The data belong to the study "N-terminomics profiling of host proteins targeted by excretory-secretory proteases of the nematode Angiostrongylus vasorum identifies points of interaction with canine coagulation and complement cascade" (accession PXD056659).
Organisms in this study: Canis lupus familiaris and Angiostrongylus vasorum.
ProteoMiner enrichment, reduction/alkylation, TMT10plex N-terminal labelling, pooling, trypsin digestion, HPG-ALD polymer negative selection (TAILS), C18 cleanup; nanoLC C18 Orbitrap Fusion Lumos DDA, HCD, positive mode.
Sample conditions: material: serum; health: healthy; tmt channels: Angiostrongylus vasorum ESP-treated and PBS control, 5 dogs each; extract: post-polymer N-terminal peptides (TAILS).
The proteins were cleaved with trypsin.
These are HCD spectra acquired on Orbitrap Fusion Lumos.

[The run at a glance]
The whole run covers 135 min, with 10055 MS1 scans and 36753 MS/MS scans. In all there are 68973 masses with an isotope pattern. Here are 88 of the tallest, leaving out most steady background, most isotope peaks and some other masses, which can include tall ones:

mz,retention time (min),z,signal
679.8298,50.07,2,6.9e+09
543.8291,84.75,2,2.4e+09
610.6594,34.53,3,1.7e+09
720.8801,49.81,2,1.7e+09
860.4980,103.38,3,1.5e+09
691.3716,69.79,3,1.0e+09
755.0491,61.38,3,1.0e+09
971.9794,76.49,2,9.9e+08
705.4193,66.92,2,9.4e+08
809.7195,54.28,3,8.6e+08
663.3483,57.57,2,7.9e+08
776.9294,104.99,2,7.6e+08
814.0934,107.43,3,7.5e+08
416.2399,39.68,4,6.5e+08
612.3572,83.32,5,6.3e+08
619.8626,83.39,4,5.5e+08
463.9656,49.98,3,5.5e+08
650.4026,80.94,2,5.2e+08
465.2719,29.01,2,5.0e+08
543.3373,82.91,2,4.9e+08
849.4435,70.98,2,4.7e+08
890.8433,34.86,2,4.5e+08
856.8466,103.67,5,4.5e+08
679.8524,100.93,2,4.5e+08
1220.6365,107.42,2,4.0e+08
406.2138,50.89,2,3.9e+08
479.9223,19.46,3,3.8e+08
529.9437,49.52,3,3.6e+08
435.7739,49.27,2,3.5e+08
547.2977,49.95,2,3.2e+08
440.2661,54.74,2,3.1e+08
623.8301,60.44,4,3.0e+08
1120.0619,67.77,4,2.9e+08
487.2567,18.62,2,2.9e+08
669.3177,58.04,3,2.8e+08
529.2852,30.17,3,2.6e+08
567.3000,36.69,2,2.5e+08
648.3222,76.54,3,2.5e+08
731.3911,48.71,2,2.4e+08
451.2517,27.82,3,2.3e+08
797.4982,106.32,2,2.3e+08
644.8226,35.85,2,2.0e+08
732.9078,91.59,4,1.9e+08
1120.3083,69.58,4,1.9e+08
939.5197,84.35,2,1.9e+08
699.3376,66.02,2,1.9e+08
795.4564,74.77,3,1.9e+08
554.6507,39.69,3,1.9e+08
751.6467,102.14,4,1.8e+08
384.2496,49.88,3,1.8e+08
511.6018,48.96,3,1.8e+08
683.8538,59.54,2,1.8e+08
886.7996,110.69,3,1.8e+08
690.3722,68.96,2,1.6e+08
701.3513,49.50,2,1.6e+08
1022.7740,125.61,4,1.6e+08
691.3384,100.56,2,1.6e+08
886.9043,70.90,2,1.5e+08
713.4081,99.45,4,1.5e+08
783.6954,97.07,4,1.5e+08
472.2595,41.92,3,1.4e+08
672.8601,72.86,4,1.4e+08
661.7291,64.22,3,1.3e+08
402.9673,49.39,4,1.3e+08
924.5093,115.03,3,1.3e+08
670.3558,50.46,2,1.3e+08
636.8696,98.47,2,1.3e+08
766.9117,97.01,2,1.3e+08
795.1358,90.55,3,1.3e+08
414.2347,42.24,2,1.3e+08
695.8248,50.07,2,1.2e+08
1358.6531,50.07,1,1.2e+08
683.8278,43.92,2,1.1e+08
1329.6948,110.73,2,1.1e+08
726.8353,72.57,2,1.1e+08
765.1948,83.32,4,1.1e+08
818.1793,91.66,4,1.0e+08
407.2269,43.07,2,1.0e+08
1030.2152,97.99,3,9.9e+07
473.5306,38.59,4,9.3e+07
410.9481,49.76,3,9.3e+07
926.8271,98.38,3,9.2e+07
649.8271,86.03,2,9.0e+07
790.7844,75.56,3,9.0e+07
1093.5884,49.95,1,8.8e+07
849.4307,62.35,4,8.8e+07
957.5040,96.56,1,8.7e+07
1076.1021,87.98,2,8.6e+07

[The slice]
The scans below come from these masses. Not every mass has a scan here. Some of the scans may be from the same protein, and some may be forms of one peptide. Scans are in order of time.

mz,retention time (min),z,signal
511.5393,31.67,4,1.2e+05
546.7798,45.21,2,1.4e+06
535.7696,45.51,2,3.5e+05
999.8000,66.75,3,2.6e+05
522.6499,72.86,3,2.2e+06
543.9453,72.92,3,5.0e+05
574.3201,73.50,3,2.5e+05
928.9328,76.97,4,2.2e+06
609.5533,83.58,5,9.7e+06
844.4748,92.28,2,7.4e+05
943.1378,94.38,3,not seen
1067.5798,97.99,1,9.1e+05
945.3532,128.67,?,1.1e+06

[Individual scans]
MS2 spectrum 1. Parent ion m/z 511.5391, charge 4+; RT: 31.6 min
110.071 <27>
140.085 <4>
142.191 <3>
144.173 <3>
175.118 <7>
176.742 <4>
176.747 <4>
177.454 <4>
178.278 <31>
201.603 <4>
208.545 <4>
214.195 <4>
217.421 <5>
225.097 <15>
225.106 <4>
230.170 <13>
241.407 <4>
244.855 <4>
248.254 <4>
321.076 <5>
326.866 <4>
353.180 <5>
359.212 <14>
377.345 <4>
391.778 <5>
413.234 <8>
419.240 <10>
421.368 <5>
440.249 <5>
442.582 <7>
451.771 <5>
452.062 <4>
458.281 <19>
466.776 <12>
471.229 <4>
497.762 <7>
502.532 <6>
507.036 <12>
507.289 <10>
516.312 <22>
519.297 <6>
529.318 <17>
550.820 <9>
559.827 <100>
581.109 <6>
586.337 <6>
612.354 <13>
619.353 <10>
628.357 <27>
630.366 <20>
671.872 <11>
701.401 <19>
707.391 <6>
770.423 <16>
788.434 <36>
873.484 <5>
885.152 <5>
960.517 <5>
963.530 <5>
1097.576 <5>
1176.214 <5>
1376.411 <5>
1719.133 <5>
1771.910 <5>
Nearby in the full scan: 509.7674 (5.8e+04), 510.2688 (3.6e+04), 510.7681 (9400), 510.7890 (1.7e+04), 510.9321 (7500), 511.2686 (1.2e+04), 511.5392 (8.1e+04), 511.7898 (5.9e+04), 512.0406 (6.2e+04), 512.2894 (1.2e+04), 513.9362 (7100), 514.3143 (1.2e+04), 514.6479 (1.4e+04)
Marked peaks:
175.12	y1
466.78	y6²⁺
516.31	y7²⁺
559.83	y8²⁺
628.36	y9²⁺
419.24	y9³⁺
671.87	y10²⁺
707.39	y11²⁺
359.21	b1
458.28	b2
529.32	b3
630.37	b4
701.40	b5
788.43	b6
519.30	b11³⁺
471.23	y4-NH3
550.82	y8-H2O²⁺
619.35	y9-H2O²⁺
612.35	b4-H2O
770.42	b6-H2O
497.76	b8-H2O²⁺
507.04	precursor-H2O⁴⁺
225.10	int. SH
110.07	imm(H)
230.17	whole tag
507.29	precursor-H2O⁴⁺ 13C
Best match: (tmt)-EVATASHSVSK(tmt)QGQR (prob. 0.99)
From: Fc receptor like 2 (LOC490399, A0A8C0YZN7, Canis lupus)

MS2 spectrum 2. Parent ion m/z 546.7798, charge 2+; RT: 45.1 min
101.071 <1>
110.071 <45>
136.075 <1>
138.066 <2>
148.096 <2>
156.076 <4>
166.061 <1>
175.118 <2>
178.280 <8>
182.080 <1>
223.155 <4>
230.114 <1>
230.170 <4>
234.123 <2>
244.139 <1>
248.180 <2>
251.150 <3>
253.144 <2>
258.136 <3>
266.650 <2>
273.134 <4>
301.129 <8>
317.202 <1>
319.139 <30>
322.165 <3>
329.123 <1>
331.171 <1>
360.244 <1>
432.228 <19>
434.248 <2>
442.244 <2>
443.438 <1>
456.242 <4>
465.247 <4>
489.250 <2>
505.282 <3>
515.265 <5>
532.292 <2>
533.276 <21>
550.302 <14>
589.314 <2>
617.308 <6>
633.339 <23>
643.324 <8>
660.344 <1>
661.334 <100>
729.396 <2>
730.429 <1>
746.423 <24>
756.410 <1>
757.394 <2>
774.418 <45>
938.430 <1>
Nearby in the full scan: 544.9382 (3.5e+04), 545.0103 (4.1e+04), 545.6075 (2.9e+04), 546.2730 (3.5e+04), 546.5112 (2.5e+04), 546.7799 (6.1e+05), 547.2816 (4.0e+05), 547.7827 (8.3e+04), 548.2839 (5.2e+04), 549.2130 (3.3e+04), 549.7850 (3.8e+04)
Marked peaks:
182.08	y1
319.14	y2
331.17	y5²⁺
317.20	b1
432.23	b2
533.28	b3
661.33	b4
774.42	b5
456.24	b6²⁺
301.13	y2-H2O
322.17	y5-H2O²⁺
515.27	b3-H2O
643.32	b4-H2O
756.41	b5-H2O
757.39	b5-NH3
505.28	a3
633.34	a4
746.42	a5
223.16	int. LH-CO
230.11	int. TQ
251.15	int. LH
101.07	imm(Q)
110.07	imm(H)
136.08	imm(Y)
230.17	whole tag
Best match: (tmt)-SDTQLHY (prob. 0.95)
From: Fc receptor like 2 (LOC490399, A0A8C0YZN7, Canis lupus)

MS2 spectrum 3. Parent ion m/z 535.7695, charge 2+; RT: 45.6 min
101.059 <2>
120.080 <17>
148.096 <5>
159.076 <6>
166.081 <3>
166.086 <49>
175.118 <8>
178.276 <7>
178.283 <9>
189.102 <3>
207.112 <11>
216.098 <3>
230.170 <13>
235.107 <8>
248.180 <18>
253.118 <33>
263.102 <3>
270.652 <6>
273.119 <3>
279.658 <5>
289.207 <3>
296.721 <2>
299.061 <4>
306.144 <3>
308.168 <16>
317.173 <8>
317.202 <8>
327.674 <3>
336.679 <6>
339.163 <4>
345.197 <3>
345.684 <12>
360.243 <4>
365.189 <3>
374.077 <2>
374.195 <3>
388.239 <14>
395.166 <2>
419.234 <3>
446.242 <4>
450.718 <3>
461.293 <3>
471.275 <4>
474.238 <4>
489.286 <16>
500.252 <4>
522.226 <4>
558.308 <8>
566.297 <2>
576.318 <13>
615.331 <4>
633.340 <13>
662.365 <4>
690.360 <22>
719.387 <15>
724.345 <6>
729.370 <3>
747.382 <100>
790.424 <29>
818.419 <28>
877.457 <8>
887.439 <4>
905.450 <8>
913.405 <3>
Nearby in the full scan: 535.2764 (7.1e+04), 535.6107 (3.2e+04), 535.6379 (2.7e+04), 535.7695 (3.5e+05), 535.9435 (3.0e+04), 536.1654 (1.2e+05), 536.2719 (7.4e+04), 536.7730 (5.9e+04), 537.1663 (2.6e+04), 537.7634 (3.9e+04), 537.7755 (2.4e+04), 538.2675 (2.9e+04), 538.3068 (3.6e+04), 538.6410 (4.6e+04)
Marked peaks:
166.09	y1
253.12	y2
317.20	b1
388.24	b2
489.29	b3
576.32	b4
633.34	b5
690.36	b6
747.38	b7
818.42	b8
905.45	b9
235.11	y2-H2O
306.14	y3-H2O
471.28	b3-H2O
558.31	b4-H2O
615.33	b5-H2O
729.37	b7-H2O
887.44	b9-H2O
289.21	a1
360.24	a2
461.29	a3
662.37	a6
719.39	a7
790.42	a8
877.46	a9
159.08	int. AS
216.10	int. GAS
273.12	int. GGAS
120.08	imm(F)
230.17	whole tag
Best match: (tmt)-SATSGGGASF (prob. 0.99)
From: Fc receptor like 2 (LOC490399, A0A8C0YZN7, Canis lupus)

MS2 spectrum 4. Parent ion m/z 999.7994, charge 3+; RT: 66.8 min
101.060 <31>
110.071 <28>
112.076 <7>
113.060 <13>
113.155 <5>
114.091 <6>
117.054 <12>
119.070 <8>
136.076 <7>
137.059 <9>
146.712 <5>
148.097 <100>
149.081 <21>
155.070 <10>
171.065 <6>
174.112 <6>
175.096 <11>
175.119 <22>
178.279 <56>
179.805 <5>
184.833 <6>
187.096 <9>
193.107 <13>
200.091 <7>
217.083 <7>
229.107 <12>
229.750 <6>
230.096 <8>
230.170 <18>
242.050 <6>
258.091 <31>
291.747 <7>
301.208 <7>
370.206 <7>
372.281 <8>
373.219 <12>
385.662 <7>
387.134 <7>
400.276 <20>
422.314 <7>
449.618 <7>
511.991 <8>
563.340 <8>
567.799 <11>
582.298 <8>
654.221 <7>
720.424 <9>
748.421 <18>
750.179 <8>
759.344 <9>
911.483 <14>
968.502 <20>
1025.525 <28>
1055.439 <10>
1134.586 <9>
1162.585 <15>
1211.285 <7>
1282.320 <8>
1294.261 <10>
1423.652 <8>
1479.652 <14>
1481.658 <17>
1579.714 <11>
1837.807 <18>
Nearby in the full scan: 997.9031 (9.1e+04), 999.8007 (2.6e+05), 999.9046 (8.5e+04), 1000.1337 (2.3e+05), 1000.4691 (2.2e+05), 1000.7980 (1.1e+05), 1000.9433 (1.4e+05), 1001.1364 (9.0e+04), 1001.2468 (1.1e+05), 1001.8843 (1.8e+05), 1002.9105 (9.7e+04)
Marked peaks:
175.12	y1
373.22	y3
759.34	y6
1479.65	y13
301.21	b1
400.28	b2
563.34	b3
748.42	b5
911.48	b6
968.50	b7
1025.53	b8
1162.59	b9
372.28	a2
720.42	a5
1134.59	a9
387.13	int. PC(cam)E
110.07	imm(H)
136.08	imm(Y)
230.17	whole tag
Best match: (tmt)-AVYGQYGGHPC(cam)VGSAFETQPC(cam)EPTR (prob. 0.99)
From: Complement component C7 (C7, A0A8P0T2K7, Canis lupus)

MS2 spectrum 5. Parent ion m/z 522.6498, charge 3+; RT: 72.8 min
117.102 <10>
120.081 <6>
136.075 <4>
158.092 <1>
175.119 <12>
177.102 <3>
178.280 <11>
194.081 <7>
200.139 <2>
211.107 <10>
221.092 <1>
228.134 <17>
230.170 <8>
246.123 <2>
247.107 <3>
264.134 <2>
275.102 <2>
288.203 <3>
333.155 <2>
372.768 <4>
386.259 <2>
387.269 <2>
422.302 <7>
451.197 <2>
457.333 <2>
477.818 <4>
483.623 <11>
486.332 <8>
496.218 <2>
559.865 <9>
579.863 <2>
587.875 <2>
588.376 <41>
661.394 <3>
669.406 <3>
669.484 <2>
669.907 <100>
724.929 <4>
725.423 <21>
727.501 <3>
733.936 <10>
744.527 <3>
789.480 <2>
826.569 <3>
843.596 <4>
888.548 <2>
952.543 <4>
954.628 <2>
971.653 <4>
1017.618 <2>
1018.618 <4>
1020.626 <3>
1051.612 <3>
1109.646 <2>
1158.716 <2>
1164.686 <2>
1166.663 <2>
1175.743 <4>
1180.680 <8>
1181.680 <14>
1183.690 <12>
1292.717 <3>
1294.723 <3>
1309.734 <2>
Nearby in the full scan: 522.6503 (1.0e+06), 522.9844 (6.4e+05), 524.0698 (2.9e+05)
Marked peaks:
175.12	y1
288.20	y2
387.27	y3
744.53	y4
372.77	y4²⁺
843.60	y5
422.30	y5²⁺
971.65	y6
486.33	y6²⁺
559.87	y7²⁺
1175.74	y8
588.38	y8²⁺
669.91	y9²⁺
733.94	y10²⁺
228.13	b2
158.09	y1-NH3
727.50	y4-NH3
826.57	y5-NH3
954.63	y6-NH3
477.82	y6-NH3²⁺
1158.72	y8-NH3
579.86	y8-NH3²⁺
661.39	y9-NH3²⁺
725.42	y10-NH3²⁺
211.11	b2-NH3
200.14	a2
221.09	int. YG
333.16	int. GFQ
457.33	int. VK(tmt)
496.22	int. QYGF
669.48	int. VK(tmt)VL
120.08	imm(F)
136.08	imm(Y)
230.17	whole tag
Best match: VQYGFQVK(tmt)VLR (prob. 0.99)
From: C4a anaphylatoxin (LOC481722, A0A8P0PB17, Canis lupus)

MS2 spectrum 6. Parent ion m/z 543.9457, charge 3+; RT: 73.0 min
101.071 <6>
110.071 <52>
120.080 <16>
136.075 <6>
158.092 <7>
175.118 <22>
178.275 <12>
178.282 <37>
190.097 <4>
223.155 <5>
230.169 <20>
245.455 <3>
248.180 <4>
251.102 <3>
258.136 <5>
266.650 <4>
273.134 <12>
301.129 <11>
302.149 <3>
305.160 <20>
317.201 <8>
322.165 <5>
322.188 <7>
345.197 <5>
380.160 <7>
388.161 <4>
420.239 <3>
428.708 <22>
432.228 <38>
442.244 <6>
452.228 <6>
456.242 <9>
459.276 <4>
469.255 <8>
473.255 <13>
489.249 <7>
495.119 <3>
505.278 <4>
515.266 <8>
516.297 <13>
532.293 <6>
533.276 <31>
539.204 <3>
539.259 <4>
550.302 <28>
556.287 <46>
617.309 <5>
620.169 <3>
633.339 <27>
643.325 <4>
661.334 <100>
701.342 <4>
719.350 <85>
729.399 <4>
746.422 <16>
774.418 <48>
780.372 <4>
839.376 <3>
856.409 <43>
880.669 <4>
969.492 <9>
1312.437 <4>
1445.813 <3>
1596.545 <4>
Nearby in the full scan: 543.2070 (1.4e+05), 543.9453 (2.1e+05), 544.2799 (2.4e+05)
Against scan 2, the neutral mass is about 537.27 Da heavier. Recurring here: scan 2's b1, b2, b3, b4, b5 and b6²⁺. Moved by the same mass: scan 2's y1 to 719.35 (y5 here), y2 to 856.41 (y6 here).
Marked peaks:
175.12	y1
322.19	y2
469.26	y3
556.29	y4
719.35	y5
856.41	y6
428.71	y6²⁺
969.49	y7
317.20	b1
432.23	b2
533.28	b3
661.33	b4
774.42	b5
456.24	b6²⁺
158.09	y1-NH3
305.16	y2-NH3
452.23	y3-NH3
539.26	y4-NH3
701.34	y5-H2O
839.38	y6-NH3
515.27	b3-H2O
643.33	b4-H2O
505.28	a3
633.34	a4
746.42	a5
251.10	int. YS
273.13	int. HY-CO
301.13	int. HY
388.16	int. HYS
101.07	imm(Q)
110.07	imm(H)
120.08	imm(F)
136.08	imm(Y)
230.17	whole tag
Best match: (tmt)-SDTQLHYSFFR (prob. 0.99)
From: Fc receptor like 2 (LOC490399, A0A8C0YZN7, Canis lupus)

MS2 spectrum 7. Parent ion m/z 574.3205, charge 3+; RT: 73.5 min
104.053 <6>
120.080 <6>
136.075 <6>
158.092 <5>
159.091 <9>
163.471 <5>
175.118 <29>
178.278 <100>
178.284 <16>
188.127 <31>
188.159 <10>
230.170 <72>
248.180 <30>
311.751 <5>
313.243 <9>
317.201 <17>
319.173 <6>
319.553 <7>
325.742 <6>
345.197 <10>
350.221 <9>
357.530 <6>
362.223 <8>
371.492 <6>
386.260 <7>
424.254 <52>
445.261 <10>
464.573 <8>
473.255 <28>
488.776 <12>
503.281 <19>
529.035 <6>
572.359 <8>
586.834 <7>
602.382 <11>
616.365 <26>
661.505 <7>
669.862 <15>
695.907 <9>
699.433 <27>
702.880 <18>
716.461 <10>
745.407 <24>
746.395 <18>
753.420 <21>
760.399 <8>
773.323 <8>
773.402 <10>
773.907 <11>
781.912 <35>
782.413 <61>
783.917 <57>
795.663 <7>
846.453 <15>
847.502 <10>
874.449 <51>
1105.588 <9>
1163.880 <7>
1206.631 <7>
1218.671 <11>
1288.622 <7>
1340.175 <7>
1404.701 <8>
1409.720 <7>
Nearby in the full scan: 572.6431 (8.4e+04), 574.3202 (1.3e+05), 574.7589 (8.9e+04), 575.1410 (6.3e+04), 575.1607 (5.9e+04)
Marked peaks:
175.12	y1
716.46	y4
847.50	y5
424.25	y5²⁺
488.78	y6²⁺
1105.59	y7
1218.67	y8
702.88	y9²⁺
317.20	b1
503.28	b2
616.37	b3
745.41	b4
874.45	b5
158.09	y1-NH3
602.38	y3-NH3
699.43	y4-NH3
350.22	y4-NH3²⁺
846.45	a5
104.05	imm(M)
159.09	imm(W)
230.17	whole tag
Best match: (tmt)-SWIEEMPSK(tmt)R (prob. 0.99)
From: C4a anaphylatoxin (LOC481722, A0A8P0PB17, Canis lupus)

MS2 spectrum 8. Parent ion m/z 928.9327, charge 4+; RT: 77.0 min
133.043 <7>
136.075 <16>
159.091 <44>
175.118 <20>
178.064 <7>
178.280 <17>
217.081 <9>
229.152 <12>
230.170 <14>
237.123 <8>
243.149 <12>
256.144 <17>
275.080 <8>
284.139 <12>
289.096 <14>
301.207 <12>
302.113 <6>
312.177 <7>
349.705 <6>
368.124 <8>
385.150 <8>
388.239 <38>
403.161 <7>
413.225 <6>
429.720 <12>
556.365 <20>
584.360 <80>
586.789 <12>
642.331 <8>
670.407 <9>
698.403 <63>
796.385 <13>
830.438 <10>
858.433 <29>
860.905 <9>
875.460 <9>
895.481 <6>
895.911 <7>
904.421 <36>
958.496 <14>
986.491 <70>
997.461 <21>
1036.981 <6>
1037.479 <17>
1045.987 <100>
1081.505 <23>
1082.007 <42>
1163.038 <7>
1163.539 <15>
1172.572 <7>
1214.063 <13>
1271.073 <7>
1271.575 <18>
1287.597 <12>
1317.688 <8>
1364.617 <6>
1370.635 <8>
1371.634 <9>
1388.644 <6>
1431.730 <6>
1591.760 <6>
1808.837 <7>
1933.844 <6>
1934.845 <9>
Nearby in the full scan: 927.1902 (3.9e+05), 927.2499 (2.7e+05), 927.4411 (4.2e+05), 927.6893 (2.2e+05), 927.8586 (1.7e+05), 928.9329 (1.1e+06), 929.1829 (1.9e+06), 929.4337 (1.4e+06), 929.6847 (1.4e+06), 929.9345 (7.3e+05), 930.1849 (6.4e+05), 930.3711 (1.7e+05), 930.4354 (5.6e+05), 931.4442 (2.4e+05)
Marked peaks:
175.12	y1
312.18	y2
413.23	y3
642.33	y5
1317.69	y9
1431.73	y10
1591.76	y11
796.39	y11²⁺
860.91	y12²⁺
904.42	y13²⁺
997.46	y14²⁺
1045.99	y15²⁺
1081.51	y16²⁺
1163.04	y17²⁺
1271.07	y19²⁺
301.21	b1
388.24	b2
584.36	b4
698.40	b5
858.43	b6
986.49	b7
1172.57	b8
1287.60	b9
1388.64	b10
895.91	y13-NH3²⁺
1036.98	y15-H2O²⁺
1037.48	y15-NH3²⁺
1370.64	b10-H2O
556.37	a4
670.41	a5
830.44	a6
958.50	a7
217.08	int. DT
256.14	int. PW-CO
275.08	int. NC(cam)
284.14	int. PW
289.10	int. C(cam)Q
302.11	int. WD
385.15	int. WDT-H2O
403.16	int. WDT
133.04	imm(C(cam))
136.08	imm(Y)
159.09	imm(W)
230.17	whole tag
1082.01	y16²⁺ 13C
1163.54	y17²⁺ 13C
1271.58	y19²⁺ 13C
1371.63	b10-H2O 13C
Best match: (tmt)-ASPVNC(cam)QWDTYAPWSEC(cam)NGC(cam)TK(tmt)TQTHR (prob. 0.99)
From: Complement component C7 (C7, A0A8P0T2K7, Canis lupus)

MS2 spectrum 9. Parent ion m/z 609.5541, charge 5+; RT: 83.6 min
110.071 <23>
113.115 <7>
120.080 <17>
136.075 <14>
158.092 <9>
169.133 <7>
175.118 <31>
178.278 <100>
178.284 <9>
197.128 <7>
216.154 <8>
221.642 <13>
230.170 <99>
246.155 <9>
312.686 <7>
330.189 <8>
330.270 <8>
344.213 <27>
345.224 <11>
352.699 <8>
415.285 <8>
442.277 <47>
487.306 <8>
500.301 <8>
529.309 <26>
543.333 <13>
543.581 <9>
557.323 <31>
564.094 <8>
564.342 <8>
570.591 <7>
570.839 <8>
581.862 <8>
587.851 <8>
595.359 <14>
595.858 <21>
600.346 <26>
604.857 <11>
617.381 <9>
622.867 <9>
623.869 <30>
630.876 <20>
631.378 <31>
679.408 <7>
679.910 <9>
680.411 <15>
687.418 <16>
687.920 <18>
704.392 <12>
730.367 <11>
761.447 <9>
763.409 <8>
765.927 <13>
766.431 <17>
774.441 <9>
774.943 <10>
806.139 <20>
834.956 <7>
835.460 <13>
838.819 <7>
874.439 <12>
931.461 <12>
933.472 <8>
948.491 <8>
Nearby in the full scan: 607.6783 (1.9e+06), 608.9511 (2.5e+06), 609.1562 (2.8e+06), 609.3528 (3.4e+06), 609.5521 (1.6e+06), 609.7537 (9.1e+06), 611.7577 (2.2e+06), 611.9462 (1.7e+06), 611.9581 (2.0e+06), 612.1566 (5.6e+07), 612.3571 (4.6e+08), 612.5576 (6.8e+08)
Marked peaks:
175.12	y1
246.16	y2
345.22	y3
442.28	y4
221.64	y4²⁺
529.31	y5
600.35	y6
763.41	y7
948.49	y9
774.44	y12²⁺
344.21	b1
557.32	b3
704.39	b4
595.36	b6²⁺
623.87	b7²⁺
680.41	b8²⁺
158.09	y1-NH3
874.44	y8-NH3
931.46	y9-NH3
765.93	y12-NH3²⁺
415.29	a2
169.13	int. PV-CO
197.13	int. PV
487.31	int. EK(tmt)
110.07	imm(H)
120.08	imm(F)
136.08	imm(Y)
230.17	whole tag
766.43	y12-NH3²⁺ 13C
774.94	y12²⁺ 13C
Best match: (tmt)-NVNFQK(tmt)GIHEK(tmt)LGQYASPVAR (prob. 0.75) / something unlisted (prob. 0.25)

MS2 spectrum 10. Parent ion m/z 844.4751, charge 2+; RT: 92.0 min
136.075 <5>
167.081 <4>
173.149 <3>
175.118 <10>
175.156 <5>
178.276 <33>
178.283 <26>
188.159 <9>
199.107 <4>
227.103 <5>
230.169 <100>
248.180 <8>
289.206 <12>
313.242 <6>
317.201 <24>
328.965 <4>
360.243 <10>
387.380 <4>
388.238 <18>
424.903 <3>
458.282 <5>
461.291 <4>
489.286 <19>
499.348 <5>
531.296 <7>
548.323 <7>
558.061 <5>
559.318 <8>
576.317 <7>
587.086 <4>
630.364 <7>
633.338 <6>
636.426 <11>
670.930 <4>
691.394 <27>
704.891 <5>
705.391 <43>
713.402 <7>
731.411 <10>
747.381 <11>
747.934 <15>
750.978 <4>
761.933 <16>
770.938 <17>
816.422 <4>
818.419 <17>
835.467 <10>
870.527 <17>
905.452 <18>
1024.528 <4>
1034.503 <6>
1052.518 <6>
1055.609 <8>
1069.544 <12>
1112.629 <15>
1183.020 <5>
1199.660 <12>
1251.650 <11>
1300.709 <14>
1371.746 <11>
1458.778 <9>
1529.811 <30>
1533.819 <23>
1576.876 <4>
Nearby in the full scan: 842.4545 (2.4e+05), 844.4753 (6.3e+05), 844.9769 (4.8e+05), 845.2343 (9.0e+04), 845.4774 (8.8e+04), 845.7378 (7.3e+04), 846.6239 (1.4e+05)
Against scan 3, this peptide measures about 617.41 Da heavier. Recurring here: scan 3's b1, b2, b3, b4, b5, b7, b8 and b9. Shifted by that mass: that scan's y2 to 870.53 (y5 here).
Marked peaks:
636.43	y3
870.53	y5
1055.61	y8
1112.63	y9
1199.66	y10
1300.71	y11
1371.75	y12
317.20	b1
388.24	b2
489.29	b3
576.32	b4
633.34	b5
747.38	b7
818.42	b8
905.45	b9
1052.52	b10
705.39	b11²⁺
761.93	b12²⁺
1034.50	b10-H2O
289.21	a1
360.24	a2
461.29	a3
548.32	a4
1024.53	a10
835.47	precursor-H2O²⁺
230.17	whole tag
Best match: (tmt)-SATSGGGASFK(tmt)LF (prob. 0.99)
From: Fc receptor like 2 (LOC490399, A0A8C0YZN7, Canis lupus)

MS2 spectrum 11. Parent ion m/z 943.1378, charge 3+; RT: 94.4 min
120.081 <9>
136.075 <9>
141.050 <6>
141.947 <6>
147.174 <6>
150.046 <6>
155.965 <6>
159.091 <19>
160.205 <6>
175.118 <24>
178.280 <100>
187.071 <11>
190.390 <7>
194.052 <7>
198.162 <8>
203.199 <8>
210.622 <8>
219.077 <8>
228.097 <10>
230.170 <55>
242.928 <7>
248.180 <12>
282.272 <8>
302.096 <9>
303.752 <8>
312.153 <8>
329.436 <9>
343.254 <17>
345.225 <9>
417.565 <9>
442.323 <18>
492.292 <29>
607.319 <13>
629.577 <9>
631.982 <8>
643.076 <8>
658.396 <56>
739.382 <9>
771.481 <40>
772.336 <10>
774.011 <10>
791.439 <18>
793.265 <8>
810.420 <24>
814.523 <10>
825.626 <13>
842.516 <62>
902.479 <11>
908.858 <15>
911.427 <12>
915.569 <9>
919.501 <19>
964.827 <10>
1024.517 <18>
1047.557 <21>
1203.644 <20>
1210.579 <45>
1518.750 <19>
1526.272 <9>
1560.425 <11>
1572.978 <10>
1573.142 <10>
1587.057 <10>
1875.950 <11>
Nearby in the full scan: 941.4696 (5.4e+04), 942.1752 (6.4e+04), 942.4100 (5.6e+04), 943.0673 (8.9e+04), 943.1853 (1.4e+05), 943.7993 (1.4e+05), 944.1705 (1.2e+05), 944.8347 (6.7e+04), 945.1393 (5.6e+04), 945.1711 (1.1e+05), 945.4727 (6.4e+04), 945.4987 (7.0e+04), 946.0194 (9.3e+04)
Marked peaks:
175.12	y1
345.23	y3
492.29	y4
607.32	y5
791.44	y7
919.50	y8
1047.56	y9
1203.64	y11
1518.75	y14
739.38	b9
810.42	b10
1024.52	b12
1210.58	b14
902.48	y8-NH3
302.10	int. DAD
120.08	imm(F)
Best match: GSRPGAVGGAVDADVGEEGVQQALDFAVR (prob. 0.90)
From: Cystatin domain-containing protein (A0A8C0P7S5, Canis lupus)

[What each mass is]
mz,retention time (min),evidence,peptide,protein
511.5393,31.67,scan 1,(tmt)-EVATASHSVSK(tmt)QGQR,Fc receptor like 2 (A0A8C0YZN7)
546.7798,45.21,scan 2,(tmt)-SDTQLHY,Fc receptor like 2 (A0A8C0YZN7)
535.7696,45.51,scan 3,(tmt)-SATSGGGASF,Fc receptor like 2 (A0A8C0YZN7)
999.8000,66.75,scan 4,(tmt)-AVYGQYGGHPC(cam)VGSAFETQPC(cam)EPTR,Complement component C7 (A0A8P0T2K7)
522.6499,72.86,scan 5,VQYGFQVK(tmt)VLR,C4a anaphylatoxin (A0A8P0PB17)
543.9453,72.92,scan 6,(tmt)-SDTQLHYSFFR,Fc receptor like 2 (A0A8C0YZN7)
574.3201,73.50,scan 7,(tmt)-SWIEEMPSK(tmt)R,C4a anaphylatoxin (A0A8P0PB17)
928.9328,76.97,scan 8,(tmt)-ASPVNC(cam)QWDTYAPWSEC(cam)NGC(cam)TK(tmt)TQTHR,Complement component C7 (A0A8P0T2K7)
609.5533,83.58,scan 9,(tmt)-NVNFQK(tmt)GIHEK(tmt)LGQYASPVAR (uncertain),-
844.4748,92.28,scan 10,(tmt)-SATSGGGASFK(tmt)LF,Fc receptor like 2 (A0A8C0YZN7)
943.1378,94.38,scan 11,GSRPGAVGGAVDADVGEEGVQQALDFAVR,Cystatin domain-containing protein (A0A8C0P7S5)
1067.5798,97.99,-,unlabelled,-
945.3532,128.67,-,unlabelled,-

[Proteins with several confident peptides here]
- Scans 1, 2, 3, 6 and 10: 5 peptides of Fc receptor like 2 (LOC490399, A0A8C0YZN7, Canis lupus). These scans cover residues 180-190, 220-234 and 387-399 of its 543 residues.
- Scans 4 and 8: 2 peptides of Complement component C7 (C7, A0A8P0T2K7, Canis lupus). These scans cover residues 23-49 and 53-77 of its 863 residues.
- Scans 5 and 7: 2 peptides of C4a anaphylatoxin (LOC481722, A0A8P0PB17, Canis lupus). These scans cover residues 1777-1787 and 1861-1870 of its 1898 residues.